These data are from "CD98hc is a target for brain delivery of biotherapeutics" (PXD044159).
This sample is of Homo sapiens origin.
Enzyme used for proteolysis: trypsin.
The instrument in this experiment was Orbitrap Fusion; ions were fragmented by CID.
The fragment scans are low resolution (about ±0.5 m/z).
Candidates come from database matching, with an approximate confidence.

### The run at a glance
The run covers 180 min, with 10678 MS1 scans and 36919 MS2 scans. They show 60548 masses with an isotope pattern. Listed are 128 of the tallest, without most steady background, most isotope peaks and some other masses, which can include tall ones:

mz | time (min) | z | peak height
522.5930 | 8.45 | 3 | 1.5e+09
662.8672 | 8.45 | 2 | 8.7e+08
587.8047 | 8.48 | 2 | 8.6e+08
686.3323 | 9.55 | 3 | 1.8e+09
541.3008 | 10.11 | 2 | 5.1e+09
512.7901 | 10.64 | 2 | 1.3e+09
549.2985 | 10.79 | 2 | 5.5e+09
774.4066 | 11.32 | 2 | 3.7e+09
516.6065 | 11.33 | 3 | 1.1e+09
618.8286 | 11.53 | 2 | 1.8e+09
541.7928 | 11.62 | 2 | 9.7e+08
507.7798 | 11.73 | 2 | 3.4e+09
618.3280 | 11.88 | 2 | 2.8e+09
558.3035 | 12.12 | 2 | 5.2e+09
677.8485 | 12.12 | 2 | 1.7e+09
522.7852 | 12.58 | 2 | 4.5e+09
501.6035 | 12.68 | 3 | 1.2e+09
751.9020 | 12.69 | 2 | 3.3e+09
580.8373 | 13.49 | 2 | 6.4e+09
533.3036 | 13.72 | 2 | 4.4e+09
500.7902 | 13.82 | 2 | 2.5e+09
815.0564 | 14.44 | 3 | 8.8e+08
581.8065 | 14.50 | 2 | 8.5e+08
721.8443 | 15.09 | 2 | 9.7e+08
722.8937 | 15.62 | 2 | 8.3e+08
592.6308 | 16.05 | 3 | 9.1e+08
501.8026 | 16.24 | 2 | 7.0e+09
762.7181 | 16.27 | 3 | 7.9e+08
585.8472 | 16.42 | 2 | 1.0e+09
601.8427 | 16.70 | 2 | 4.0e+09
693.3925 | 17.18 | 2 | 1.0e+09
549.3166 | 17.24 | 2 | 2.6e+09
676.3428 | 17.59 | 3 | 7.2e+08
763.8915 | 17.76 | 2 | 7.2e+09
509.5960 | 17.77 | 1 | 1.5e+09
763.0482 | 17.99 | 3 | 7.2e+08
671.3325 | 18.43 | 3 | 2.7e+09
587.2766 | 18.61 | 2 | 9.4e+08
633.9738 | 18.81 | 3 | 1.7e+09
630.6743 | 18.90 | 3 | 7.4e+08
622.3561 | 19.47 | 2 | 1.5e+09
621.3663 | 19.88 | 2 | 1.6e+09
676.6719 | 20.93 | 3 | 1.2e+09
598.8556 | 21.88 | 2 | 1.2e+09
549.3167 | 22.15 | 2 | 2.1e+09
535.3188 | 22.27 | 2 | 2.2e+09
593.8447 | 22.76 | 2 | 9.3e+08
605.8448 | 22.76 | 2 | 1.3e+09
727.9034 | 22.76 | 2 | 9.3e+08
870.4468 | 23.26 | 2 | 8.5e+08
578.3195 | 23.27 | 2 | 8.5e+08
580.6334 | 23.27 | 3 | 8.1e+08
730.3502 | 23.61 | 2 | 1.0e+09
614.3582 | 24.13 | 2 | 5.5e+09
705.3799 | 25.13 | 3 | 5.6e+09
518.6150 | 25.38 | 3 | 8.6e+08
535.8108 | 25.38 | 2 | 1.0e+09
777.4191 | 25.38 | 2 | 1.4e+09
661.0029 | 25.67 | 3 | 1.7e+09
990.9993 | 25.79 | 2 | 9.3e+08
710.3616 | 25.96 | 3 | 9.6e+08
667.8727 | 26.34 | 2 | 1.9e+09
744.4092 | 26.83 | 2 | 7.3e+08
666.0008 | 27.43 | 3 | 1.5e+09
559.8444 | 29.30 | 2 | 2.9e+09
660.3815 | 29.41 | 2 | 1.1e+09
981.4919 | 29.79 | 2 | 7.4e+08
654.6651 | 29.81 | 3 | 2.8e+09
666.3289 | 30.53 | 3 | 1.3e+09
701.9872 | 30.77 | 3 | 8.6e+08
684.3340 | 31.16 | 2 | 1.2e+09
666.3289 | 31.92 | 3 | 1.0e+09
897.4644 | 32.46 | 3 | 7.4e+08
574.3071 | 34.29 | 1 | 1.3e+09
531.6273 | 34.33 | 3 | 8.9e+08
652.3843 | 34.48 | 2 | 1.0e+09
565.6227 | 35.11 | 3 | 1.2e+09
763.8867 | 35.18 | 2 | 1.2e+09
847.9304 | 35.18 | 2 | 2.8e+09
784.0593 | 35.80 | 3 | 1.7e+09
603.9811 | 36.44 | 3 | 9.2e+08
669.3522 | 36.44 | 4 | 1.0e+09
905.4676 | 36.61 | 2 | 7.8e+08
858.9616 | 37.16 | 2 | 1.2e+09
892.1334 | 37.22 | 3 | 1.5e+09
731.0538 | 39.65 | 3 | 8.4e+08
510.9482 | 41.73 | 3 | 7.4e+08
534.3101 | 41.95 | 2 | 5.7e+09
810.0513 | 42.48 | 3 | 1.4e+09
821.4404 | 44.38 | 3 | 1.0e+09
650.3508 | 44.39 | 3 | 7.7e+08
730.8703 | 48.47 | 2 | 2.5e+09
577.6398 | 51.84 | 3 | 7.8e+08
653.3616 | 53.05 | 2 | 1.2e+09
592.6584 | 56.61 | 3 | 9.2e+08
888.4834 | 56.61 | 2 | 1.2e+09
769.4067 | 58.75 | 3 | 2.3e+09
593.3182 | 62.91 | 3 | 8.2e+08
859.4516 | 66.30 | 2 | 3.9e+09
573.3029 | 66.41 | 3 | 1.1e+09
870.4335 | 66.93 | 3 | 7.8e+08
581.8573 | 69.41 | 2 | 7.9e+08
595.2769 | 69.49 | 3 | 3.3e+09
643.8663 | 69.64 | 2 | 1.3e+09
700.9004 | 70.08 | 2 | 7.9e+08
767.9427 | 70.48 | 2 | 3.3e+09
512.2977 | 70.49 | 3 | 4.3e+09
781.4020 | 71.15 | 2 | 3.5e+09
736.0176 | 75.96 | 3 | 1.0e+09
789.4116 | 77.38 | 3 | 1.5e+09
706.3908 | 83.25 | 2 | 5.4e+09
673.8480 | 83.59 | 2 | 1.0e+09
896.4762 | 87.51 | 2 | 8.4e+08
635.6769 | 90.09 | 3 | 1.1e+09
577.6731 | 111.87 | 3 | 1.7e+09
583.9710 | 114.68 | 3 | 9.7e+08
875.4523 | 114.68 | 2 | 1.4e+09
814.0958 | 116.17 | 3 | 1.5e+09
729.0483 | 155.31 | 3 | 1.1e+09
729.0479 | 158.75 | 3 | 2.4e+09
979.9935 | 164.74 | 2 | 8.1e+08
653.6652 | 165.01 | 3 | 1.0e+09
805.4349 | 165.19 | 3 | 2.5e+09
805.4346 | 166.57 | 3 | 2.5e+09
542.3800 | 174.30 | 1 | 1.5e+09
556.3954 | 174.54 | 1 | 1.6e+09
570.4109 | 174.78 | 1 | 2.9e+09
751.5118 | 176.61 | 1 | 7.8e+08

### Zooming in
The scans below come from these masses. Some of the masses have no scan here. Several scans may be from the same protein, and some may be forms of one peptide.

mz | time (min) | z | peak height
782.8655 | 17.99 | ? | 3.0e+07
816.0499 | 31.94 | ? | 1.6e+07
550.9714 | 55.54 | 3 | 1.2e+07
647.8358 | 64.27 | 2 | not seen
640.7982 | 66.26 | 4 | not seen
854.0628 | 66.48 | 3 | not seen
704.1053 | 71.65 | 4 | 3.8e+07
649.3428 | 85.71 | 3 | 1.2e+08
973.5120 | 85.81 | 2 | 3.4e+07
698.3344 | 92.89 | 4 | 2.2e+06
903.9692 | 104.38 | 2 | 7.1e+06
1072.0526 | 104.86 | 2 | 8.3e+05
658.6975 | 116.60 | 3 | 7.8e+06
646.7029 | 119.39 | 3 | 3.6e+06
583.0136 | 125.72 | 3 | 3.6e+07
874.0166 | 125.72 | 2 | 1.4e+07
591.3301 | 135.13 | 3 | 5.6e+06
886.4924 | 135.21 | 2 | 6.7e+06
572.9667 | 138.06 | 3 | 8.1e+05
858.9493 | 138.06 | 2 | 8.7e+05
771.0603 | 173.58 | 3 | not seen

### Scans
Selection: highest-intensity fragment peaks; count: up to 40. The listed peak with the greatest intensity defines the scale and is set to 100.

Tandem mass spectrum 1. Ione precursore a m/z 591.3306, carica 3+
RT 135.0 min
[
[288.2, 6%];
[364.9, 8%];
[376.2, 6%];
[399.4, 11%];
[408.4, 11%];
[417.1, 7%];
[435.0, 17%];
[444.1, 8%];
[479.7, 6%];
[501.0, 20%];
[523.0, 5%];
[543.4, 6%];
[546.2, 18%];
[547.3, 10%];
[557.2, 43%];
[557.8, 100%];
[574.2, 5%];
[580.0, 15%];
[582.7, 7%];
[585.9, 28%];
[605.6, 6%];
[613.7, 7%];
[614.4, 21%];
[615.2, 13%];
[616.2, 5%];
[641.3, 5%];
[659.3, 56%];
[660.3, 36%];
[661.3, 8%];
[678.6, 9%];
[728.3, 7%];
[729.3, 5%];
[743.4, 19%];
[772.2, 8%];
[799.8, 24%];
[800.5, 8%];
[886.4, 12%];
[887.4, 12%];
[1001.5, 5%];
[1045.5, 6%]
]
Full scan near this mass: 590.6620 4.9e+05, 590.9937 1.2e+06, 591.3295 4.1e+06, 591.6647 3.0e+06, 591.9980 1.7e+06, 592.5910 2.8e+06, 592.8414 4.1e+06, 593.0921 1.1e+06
Peak identities:
- y2, 288.2
- y3, 417.1
- y4, 546.2
- y5, 659.3
- y8^2+, 479.7
- y9^2+, 523.0
- b4, 728.3
- b7^2+, 501.0
- b8^2+, 557.2
- b9^2+, 613.7
- b10^2+, 678.6
- b12^2+, 799.8
- y5-H2O, 641.3
- y7^2+ or b6^2+, 444.1
- y7 or b6, 886.4
Best hit: [TMT6plex]-EQQLSANIIEELR
Reliability: very high
Runners-up: none
Source protein: Sushi repeat-containing protein SRPX2 (SRPX2, O60687)

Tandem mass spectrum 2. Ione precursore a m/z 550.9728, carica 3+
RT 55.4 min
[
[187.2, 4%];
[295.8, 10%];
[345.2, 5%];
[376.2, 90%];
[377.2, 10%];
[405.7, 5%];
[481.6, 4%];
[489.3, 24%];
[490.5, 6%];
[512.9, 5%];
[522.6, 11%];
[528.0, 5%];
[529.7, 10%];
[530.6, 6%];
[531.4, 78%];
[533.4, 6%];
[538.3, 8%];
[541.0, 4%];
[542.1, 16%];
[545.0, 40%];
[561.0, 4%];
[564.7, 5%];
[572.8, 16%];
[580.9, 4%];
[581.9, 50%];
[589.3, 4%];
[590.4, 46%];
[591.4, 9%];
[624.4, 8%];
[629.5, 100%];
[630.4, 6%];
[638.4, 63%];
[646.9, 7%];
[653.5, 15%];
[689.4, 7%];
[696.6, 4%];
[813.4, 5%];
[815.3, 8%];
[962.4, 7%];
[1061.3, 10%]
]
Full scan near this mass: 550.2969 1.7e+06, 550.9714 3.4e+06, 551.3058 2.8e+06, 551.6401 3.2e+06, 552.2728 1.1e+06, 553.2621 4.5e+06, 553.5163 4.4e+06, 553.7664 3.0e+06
Peak identities:
- y1, 376.2
- y2, 489.3
- y3, 590.4
- y3^2+, 295.8
- y4, 689.4
- y4^2+, 345.2
- b7, 815.3
- b8, 962.4
- b8^2+, 481.6
- b9, 1061.3
- b9^2+, 531.4
- b10^2+, 581.9
- b11^2+, 638.4
- b10-H2O^2+, 572.8
- b11-H2O^2+, 629.5
- b9-H2O^2+ or b9-NH3^2+, 522.6
- precursor-H2O^3+, 545.0
- y1 isotope, 377.2
- y2 isotope, 490.5
- y3 isotope, 591.4
Best hit: RTNAENEFVTIK[TMT6plex]
Reliability: high
Runners-up: none
Source protein: Keratin, type II cytoskeletal 1 (KRT1, P04264) (or a close relative), a common contaminant

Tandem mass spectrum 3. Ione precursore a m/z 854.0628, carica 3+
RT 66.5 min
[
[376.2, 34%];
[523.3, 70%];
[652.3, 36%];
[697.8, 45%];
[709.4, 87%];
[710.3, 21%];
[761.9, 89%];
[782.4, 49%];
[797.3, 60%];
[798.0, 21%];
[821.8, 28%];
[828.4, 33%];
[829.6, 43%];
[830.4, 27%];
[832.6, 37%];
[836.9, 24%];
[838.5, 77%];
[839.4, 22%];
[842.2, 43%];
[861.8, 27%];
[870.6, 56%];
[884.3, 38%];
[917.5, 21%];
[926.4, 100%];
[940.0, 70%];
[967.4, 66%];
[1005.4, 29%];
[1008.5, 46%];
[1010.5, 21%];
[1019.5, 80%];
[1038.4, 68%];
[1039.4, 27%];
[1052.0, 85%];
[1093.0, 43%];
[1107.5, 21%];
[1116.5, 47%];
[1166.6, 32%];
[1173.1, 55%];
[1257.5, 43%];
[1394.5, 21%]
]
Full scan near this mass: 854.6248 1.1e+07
Peak identities:
- y1, 376.2
- y2, 523.3
- y3, 709.4
- y4, 838.5
- y5, 967.4
- y6, 1038.4
- y7, 1166.6
- y8^2+, 652.3
- y13^2+, 940.0
- y14^2+, 1008.5
- y15^2+, 1052.0
- y16^2+, 1116.5
- y17^2+, 1173.1
- y17^3+, 782.4
- b8, 884.3
- b11, 1257.5
- b12, 1394.5
- b12^2+, 697.8
- b13^2+, 761.9
- b14^2+, 797.3
- b15^2+, 861.8
- b16^2+, 926.4
- b17^2+, 1019.5
- b18^2+, 1093.0
- y16-H2O^2+, 1107.5
- b16-H2O^2+, 917.5
- b17-H2O^2+, 1010.5
- y3 isotope, 710.3
- y4 isotope, 839.4
- y6 isotope, 1039.4
Best hit: SQLESHSDQNMHQAEEWFK[TMT6plex]
Reliability: very high
Runners-up: none
Source protein: Neurofilament medium polypeptide (NEFM, P07197)

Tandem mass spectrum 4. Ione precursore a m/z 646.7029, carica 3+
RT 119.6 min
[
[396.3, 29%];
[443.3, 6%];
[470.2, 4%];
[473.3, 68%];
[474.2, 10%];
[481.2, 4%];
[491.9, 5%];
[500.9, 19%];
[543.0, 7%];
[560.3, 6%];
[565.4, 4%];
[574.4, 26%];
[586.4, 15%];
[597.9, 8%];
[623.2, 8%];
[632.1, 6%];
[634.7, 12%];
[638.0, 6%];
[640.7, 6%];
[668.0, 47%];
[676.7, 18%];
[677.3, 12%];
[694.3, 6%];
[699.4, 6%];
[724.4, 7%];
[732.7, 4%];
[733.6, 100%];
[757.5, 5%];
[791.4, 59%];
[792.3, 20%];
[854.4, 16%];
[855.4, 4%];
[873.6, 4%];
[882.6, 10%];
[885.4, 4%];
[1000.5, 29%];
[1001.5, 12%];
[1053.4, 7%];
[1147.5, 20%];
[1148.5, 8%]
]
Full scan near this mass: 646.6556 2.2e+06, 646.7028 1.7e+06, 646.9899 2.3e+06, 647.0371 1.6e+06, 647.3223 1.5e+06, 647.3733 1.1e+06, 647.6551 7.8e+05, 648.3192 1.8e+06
Peak identities:
- y2, 473.3
- y3, 586.4
- y9^2+, 543.0
- b6, 854.4
- b10^2+, 597.9
- b12^2+, 676.7
- b13^2+, 733.6
- b9-H2O^2+, 560.3
- b12-H2O^2+, 668.0
- b6 isotope, 855.4
Best hit: [TMT6plex]-DEPGLLPEGGSALPK[TMT6plex]
Reliability: high
Runners-up: none
Source protein: NHS-like protein 2 (NHSL2, Q5HYW2)

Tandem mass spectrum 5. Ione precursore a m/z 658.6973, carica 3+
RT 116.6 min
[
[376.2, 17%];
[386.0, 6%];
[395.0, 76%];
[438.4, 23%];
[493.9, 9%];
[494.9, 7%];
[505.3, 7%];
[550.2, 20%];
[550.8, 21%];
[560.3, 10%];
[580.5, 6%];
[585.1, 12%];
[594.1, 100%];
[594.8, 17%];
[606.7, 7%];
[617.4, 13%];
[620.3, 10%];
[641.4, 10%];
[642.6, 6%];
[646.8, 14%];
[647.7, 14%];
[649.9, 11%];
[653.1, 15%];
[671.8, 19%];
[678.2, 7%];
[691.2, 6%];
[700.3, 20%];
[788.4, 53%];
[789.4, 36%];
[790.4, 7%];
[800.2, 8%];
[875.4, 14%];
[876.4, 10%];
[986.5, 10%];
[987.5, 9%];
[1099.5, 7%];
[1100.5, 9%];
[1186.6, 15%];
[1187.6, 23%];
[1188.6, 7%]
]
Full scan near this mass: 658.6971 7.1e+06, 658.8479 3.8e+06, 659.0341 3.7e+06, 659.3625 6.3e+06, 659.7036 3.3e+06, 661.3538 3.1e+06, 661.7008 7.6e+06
Peak identities:
- y1, 376.2
- y2, 505.3
- y3, 620.3
- y4, 691.2
- y5, 788.4
- y5^2+, 395.0
- y6, 875.4
- y6^2+, 438.4
- b8, 986.5
- b8^2+, 493.9
- b9, 1099.5
- b9^2+, 550.8
- b10, 1186.6
- b10^2+, 594.1
- y6 isotope, 876.4
Best hit: [TMT6plex]-GVVTN[Deamidated]GLDLSPADEK[TMT6plex]
Reliability: moderate
Runners-up: none
Source protein: Neurofilament medium polypeptide (NEFM, P07197), if the peptide is right

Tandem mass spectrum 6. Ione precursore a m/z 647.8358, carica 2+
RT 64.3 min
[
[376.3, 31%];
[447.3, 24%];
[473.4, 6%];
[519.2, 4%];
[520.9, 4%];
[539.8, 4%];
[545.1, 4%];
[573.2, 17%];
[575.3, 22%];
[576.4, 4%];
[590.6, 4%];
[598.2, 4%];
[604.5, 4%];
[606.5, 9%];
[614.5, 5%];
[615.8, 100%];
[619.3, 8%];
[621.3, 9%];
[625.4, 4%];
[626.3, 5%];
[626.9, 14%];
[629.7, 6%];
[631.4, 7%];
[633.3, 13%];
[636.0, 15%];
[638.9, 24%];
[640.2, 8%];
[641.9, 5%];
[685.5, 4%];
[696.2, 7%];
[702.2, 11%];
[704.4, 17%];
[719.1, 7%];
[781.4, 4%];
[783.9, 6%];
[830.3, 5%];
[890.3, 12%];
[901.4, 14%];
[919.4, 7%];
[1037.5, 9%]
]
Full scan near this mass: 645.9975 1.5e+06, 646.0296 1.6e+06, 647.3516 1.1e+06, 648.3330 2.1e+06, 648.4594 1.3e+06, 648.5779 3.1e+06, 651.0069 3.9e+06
Peak identities:
- y1, 376.3
- y2, 447.3
- y3, 575.3
- y4, 704.4
- y5, 890.3
- y6, 1037.5
- b7, 919.4
- b4-H2O, 573.2
- b5-H2O, 702.2
- b6-H2O, 830.3
- b7-H2O, 901.4
- precursor-H2O^2+, 638.9
- y3 isotope, 576.4
Best hit: EQFWEQAK[TMT6plex]
Reliability: very high
Runners-up: none
Source protein: Drebrin (DBN1, Q16643)

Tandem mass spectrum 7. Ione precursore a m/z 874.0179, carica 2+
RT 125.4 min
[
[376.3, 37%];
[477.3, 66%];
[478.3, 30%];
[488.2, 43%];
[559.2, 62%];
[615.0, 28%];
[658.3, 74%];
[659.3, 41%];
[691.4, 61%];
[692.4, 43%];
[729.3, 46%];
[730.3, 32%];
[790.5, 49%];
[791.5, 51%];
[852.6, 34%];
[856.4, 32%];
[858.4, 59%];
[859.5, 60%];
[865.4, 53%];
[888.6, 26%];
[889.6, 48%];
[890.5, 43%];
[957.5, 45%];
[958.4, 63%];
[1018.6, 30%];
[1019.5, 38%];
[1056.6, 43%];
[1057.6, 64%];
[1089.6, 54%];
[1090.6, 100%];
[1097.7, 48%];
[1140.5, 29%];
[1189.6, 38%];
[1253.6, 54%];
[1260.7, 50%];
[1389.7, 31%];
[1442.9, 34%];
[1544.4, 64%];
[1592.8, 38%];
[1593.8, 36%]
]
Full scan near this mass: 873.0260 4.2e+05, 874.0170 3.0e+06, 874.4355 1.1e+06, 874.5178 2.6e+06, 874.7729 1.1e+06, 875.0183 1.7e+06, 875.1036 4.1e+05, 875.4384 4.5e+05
Peak identities:
- y1, 376.3
- y2, 477.3
- y4, 691.4
- y5, 790.5
- y6, 889.6
- y7, 1018.6
- y8, 1089.6
- b2, 488.2
- b3, 559.2
- b4, 658.3
- b5, 729.3
- b6, 858.4
- b7, 957.5
- b8, 1056.6
- b9-NH3, 1140.5
- b4 isotope, 659.3
Best hit: [TMT6plex]-EEAVAEVVTITK[TMT6plex]
Reliability: very high
Runners-up: none
Source protein: Neurofilament medium polypeptide (NEFM, P07197)

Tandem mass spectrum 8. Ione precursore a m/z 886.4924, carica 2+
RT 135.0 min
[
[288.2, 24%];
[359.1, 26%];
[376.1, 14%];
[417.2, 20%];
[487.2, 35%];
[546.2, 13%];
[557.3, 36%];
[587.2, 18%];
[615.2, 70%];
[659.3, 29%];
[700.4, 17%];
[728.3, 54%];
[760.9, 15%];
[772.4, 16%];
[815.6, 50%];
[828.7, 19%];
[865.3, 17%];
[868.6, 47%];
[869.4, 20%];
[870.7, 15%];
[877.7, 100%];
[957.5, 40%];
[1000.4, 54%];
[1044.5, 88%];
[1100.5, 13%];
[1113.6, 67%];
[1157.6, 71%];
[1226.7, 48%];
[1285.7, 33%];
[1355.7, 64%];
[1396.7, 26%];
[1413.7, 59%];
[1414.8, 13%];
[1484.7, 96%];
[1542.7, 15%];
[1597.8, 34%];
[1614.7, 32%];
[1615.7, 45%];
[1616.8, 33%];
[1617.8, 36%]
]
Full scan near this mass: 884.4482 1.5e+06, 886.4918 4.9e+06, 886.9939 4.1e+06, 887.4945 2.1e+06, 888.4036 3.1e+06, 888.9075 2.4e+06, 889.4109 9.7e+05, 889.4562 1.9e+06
Same neutral mass as scan 1, at another charge and at about the same time. The peaks in common include scan 1's b4, y2, y3, y4 and y5.
Peak identities:
- y2, 288.2
- y3, 417.2
- y4, 546.2
- y5, 659.3
- y6, 772.4
- y8, 957.5
- y9, 1044.5
- y10, 1157.6
- y11, 1285.7
- y12, 1413.7
- b1, 359.1
- b2, 487.2
- b3, 615.2
- b4, 728.3
- b5, 815.6
- b7, 1000.4
- b8, 1113.6
- b9, 1226.7
- b10, 1355.7
- b11, 1484.7
- b12, 1597.8
- y12-NH3, 1396.7
- a3, 587.2
- a4, 700.4
- precursor-H2O^2+, 877.7
- y12 isotope, 1414.8
Best hit: [TMT6plex]-EQQLSANIIEELR
Reliability: very high
Runners-up: none
Source protein: Sushi repeat-containing protein SRPX2 (SRPX2, O60687)

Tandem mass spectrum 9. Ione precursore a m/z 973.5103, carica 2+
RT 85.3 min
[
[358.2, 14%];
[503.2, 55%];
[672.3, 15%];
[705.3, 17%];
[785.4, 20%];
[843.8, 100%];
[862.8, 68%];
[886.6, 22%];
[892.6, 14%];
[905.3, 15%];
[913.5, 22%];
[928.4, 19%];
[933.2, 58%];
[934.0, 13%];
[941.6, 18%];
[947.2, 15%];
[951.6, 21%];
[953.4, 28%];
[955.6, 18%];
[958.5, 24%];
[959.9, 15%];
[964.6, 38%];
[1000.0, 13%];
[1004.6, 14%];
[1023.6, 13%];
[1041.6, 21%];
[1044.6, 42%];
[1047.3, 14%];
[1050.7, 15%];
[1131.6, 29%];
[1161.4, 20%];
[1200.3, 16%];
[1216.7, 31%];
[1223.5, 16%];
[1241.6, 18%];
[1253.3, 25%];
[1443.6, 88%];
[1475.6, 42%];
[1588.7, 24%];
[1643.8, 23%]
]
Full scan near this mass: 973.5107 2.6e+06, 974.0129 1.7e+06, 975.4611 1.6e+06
Peak identities:
- y4, 503.2
- y6, 705.3
- y8, 905.3
- y10, 1161.4
- y13, 1475.6
- y14, 1588.7
- b1, 358.2
- b4, 672.3
- b5, 785.4
- b6, 913.5
- b7, 1041.6
- b9, 1241.6
- b11, 1443.6
- b13, 1643.8
- b7-H2O, 1023.6
- b9-H2O, 1223.5
- precursor-H2O^2+, 964.6
Best hit: [TMT6plex]-QISNLQQSISDAEQR
Reliability: very high
Runners-up: none
Source protein: Keratin, type II cytoskeletal 1 (KRT1, P04264) (or a close relative), a common contaminant

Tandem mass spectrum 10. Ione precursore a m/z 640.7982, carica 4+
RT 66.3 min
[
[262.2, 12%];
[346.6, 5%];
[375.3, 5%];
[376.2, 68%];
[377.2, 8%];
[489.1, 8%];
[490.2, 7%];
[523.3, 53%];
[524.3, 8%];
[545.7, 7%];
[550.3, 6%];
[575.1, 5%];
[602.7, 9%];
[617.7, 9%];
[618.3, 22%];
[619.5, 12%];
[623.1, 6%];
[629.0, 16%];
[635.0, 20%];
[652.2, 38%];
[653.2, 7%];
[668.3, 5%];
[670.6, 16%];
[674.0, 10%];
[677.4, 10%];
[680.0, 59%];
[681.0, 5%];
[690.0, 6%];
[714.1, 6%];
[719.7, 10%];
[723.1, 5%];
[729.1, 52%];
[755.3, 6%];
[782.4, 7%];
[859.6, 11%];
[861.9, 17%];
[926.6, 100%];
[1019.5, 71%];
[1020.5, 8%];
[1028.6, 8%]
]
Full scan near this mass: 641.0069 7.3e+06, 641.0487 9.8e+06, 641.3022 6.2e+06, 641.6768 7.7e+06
Same neutral mass as scan 3, at another charge and at about the same time. The peaks in common include scan 3's b15^2+, b16^2+, b17^2+, y1, y2, y8^2+ and y17^3+.
Peak identities:
- y1, 376.2
- y2, 523.3
- y2^2+, 262.2
- y8^2+, 652.2
- y17^3+, 782.4
- b15^2+, 861.9
- b16^2+, 926.6
- b16^3+, 618.3
- b17^2+, 1019.5
- b17^3+, 680.0
- b18^3+, 729.1
- y1 isotope, 377.2
- y2 isotope, 524.3
Best hit: SQLESHSDQNMHQAEEWFK[TMT6plex]
Reliability: high
Runners-up: none
Source protein: Neurofilament medium polypeptide (NEFM, P07197)

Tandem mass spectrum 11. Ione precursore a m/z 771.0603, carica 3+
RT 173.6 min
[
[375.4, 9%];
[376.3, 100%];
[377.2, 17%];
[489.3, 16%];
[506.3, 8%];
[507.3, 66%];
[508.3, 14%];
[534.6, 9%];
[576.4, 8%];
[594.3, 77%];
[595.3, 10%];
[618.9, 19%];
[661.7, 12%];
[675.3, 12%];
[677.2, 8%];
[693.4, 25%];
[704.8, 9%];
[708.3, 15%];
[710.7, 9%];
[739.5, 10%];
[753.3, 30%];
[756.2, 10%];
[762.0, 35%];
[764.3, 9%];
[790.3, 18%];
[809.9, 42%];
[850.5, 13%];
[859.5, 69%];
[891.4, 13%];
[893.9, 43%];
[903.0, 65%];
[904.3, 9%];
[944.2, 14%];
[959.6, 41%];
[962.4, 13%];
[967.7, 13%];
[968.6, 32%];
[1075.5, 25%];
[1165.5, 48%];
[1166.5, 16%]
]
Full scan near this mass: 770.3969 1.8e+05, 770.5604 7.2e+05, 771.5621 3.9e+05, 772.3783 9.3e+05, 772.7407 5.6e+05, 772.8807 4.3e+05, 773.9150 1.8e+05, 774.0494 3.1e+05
Peak identities:
- y1, 376.3
- y2, 507.3
- y3, 594.3
- y4, 693.4
- y5, 764.3
- y9^2+, 618.9
- y11^2+, 710.7
- b6, 677.2
- b7, 790.3
- b8, 891.4
- b9, 962.4
- b10, 1075.5
- b15^2+, 809.9
- b16^2+, 859.5
- b17^2+, 903.0
- b18^2+, 968.6
- y2-H2O, 489.3
- y3-H2O, 576.4
- b16-H2O^2+, 850.5
- b17-H2O^2+, 893.9
- b18-H2O^2+, 959.6
- y10^2+ or y4-H2O, 675.3
- y1 isotope, 377.2
- y2 isotope, 508.3
- y3 isotope, 595.3
Best hit: SEMEEALTAITEELAVSMK[TMT6plex]
Reliability: very high
Runners-up: none
Source protein: Neurofilament medium polypeptide (NEFM, P07197)

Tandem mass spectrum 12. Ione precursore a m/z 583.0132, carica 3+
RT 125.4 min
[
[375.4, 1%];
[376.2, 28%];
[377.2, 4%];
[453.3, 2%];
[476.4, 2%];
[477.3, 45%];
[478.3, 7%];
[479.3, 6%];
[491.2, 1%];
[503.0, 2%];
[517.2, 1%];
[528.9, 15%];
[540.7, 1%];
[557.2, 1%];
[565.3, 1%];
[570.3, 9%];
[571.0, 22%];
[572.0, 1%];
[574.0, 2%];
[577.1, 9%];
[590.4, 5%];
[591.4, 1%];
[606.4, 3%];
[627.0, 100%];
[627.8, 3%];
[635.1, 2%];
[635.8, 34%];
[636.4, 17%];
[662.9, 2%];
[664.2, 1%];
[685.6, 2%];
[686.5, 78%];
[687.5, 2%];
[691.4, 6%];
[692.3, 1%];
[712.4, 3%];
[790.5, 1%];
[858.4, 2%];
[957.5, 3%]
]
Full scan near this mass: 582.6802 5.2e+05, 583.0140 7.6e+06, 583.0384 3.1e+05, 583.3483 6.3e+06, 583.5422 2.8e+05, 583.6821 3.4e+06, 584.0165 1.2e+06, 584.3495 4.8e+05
Same neutral mass as scan 7, in a different charge state and at about the same time. Recurring here: that scan's b6, b7, y1, y2 and y4.
Peak identities:
- y1, 376.2
- y2, 477.3
- y3, 590.4
- y4, 691.4
- b6, 858.4
- b7, 957.5
- b8^2+, 528.9
- b10^2+, 635.8
- b11^2+, 686.5
- b9-H2O^2+, 570.3
- b10-H2O^2+, 627.0
- precursor-H2O^3+, 577.1
- y1 isotope, 377.2
- y2 isotope, 478.3
- y3 isotope, 591.4
- y4 isotope, 692.3
Best hit: [TMT6plex]-EEAVAEVVTITK[TMT6plex]
Reliability: very high
Runners-up: none
Source protein: Neurofilament medium polypeptide (NEFM, P07197)

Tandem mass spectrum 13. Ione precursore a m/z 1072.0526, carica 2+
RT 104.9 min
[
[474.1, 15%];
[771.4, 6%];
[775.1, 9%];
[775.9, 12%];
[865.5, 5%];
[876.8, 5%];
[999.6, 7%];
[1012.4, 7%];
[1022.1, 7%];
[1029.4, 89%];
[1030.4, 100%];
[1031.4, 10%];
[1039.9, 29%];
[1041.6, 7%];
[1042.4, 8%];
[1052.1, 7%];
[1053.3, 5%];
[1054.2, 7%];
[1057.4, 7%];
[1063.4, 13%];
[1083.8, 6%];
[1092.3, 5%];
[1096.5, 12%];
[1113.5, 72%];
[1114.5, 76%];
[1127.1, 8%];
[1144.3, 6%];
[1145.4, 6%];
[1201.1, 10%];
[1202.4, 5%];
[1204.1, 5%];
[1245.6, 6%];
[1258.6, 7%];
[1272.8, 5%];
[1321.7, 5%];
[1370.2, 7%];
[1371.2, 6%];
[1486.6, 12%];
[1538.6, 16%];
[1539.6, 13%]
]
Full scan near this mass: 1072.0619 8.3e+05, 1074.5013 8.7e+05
Peak identities:
- y9, 1029.4
- b5, 771.4
- b8, 1113.5
- y9-NH3, 1012.4
- b8-NH3, 1096.5
- precursor-NH3^2+, 1063.4
Best hit: [TMT6plex]-ENALNNLDPNTELNVSR selected as M+1
Reliability: very low
Runners-up: [TMT6plex]-ENALNN[Deamidated]LDPNTELNVSR, very low; [TMT6plex]-EN[Deamidated]ALNNLDPNTELNVSR, very low; [TMT6plex]-ENALNNLDPNTELN[Deamidated]VSR, very low
Source protein: Dystrobrevin alpha (DTNA, Q9Y4J8), if the peptide is right

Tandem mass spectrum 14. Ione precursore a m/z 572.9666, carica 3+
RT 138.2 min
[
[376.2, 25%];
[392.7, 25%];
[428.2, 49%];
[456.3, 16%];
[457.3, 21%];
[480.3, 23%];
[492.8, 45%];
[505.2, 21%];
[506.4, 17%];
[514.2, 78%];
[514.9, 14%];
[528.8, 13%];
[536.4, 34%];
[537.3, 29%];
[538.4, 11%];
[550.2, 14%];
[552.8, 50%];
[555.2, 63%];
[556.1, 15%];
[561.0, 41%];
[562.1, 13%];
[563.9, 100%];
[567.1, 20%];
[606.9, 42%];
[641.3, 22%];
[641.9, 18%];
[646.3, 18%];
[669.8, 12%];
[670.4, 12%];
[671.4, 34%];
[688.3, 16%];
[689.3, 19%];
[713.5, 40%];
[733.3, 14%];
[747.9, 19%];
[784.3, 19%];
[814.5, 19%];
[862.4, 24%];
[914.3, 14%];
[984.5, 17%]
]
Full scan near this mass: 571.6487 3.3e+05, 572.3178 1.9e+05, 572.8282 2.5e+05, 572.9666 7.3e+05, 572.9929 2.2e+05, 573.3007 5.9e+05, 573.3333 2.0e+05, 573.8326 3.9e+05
Peak identities:
- y7, 646.3
- y8, 733.3
- y9, 862.4
- b5, 671.4
- b6, 784.3
- b8, 984.5
- b8^2+, 492.8
- b9^2+, 536.4
- b11^2+, 641.3
- b12^2+, 669.8
- b13^2+, 713.5
- b15^2+, 814.5
- b14-H2O^2+, 747.9
- precursor-H2O^3+, 567.1
Best hit: [TMT6plex]-AEGALLAESPLGSSDA
Reliability: high
Runners-up: none
Source protein: C-type lectin domain family 14 member A (CLEC14A, Q86T13)

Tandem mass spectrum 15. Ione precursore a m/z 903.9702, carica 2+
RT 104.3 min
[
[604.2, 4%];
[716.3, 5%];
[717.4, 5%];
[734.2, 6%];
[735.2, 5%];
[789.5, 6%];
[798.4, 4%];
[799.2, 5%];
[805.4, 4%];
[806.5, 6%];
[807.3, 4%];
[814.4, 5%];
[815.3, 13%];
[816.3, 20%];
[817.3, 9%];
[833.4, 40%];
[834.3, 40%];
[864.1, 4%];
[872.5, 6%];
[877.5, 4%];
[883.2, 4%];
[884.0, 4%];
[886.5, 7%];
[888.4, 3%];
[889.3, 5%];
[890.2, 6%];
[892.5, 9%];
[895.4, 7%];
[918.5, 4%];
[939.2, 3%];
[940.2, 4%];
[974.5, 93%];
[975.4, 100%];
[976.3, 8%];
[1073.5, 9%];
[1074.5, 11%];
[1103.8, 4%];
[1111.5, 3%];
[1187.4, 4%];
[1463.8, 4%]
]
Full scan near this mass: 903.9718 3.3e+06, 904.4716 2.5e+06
Peak identities:
- y6, 877.5
- y7, 974.5
- y8, 1073.5
- y12^2+, 789.5
- b6, 734.2
- b7, 833.4
- b5-NH3, 604.2
- b6-H2O, 716.3
- b6-NH3, 717.4
- b7-H2O, 815.3
- b7-NH3, 816.3
- a7, 805.4
- a11, 1187.4
- b7-NH3 isotope, 817.3
Best hit: TQFEDLVPSPTSEK[TMT6plex]
Reliability: high
Runners-up: none
Source protein: Dystrobrevin alpha (DTNA, Q9Y4J8)

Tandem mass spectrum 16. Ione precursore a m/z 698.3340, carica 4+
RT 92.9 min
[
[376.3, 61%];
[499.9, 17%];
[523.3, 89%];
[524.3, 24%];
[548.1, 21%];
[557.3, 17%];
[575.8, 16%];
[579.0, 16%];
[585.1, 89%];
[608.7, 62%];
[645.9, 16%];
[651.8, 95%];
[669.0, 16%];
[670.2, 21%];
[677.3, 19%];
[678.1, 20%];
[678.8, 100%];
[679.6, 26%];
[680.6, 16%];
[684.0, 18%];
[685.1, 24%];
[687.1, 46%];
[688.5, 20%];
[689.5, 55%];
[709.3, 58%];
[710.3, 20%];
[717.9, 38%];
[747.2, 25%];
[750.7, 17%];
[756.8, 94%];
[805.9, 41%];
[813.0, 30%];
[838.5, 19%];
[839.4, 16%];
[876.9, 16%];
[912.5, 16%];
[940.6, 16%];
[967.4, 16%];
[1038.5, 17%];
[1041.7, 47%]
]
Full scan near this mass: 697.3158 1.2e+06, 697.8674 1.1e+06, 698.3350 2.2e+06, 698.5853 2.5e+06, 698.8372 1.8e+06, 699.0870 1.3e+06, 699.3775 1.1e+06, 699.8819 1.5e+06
Relative to scan 3, this peptide measures about 230.14 Da heavier. Recurring here: that scan's y1, y2, y3, y4, y5 and y6. Moved by the same mass, divided by the ion's charge: that scan's b12^2+ to 813.0, b13^2+ to 876.9, b14^2+ to 912.5, b16^2+ to 1041.7.
Peak identities:
- y1, 376.3
- y2, 523.3
- y3, 709.3
- y4, 838.5
- y5, 967.4
- y6, 1038.5
- y9^2+, 717.9
- y13^2+, 940.6
- b7^2+, 499.9
- b8^2+, 557.3
- b10^2+, 678.8
- b12^2+, 813.0
- b13^2+, 876.9
- b13^3+, 585.1
- b14^2+, 912.5
- b14^3+, 608.7
- b15^3+, 651.8
- b16^2+, 1041.7
- b17^3+, 756.8
- b18^3+, 805.9
- y2 isotope, 524.3
- y3 isotope, 710.3
Best hit: [TMT6plex]-SQLESHSDQN[Deamidated]MHQAEEWFK[TMT6plex]
Reliability: moderate
Runners-up: [TMT6plex]-SQLESHSDQ[Deamidated]NMHQAEEWFK[TMT6plex], very low
The peaks do not settle the modification site.
Source protein: Neurofilament medium polypeptide (NEFM, P07197)

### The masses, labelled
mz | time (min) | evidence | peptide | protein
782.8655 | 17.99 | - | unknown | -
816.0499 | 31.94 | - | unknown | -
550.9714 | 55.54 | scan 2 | RTNAENEFVTIK[TMT6plex] | KRT1 (or a close relative), a contaminant
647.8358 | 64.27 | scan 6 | EQFWEQAK[TMT6plex] | DBN1
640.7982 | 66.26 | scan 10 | SQLESHSDQNMHQAEEWFK[TMT6plex] | NEFM
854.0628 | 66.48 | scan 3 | SQLESHSDQNMHQAEEWFK[TMT6plex] | NEFM
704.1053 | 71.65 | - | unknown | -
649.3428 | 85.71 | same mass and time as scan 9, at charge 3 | [TMT6plex]-QISNLQQSISDAEQR | KRT1 (or a close relative), a contaminant
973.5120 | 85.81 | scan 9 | [TMT6plex]-QISNLQQSISDAEQR | KRT1 (or a close relative), a contaminant
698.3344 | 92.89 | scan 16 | [TMT6plex]-SQLESHSDQN[Deamidated]MHQAEEWFK[TMT6plex] (site uncertain) | NEFM
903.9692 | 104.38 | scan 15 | TQFEDLVPSPTSEK[TMT6plex] | DTNA
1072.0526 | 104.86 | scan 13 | [TMT6plex]-ENALNNLDPNTELNVSR selected as M+1 (only a guess) | DTNA, if the peptide is right
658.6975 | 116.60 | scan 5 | [TMT6plex]-GVVTN[Deamidated]GLDLSPADEK[TMT6plex] (uncertain) | NEFM, if the peptide is right
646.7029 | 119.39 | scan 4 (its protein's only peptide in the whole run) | [TMT6plex]-DEPGLLPEGGSALPK[TMT6plex] | NHSL2 (rests on one peptide)
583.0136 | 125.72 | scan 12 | [TMT6plex]-EEAVAEVVTITK[TMT6plex] | NEFM
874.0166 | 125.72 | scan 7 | [TMT6plex]-EEAVAEVVTITK[TMT6plex] | NEFM
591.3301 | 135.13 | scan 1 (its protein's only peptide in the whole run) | [TMT6plex]-EQQLSANIIEELR | SRPX2 (rests on one peptide)
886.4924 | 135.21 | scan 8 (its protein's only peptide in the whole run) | [TMT6plex]-EQQLSANIIEELR | SRPX2 (rests on one peptide)
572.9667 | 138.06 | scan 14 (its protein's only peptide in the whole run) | [TMT6plex]-AEGALLAESPLGSSDA | CLEC14A (rests on one peptide)
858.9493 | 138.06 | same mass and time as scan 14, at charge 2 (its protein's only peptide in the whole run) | [TMT6plex]-AEGALLAESPLGSSDA | CLEC14A (rests on one peptide)
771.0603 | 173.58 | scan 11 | SEMEEALTAITEELAVSMK[TMT6plex] | NEFM

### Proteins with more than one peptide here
- Scans 2 and 9: 2 peptides of Keratin, type II cytoskeletal 1 (KRT1, P04264), a common contaminant. These scans cover residues 277-288 and 418-432 of its 644 residues.
- Scans 3, 7, 10, 11, 12 and 16: 3 peptides of Neurofilament medium polypeptide (NEFM, P07197). These scans cover residues 275-293, 467-485 and 740-751 of its 916 residues. Scan 5 may belong here too.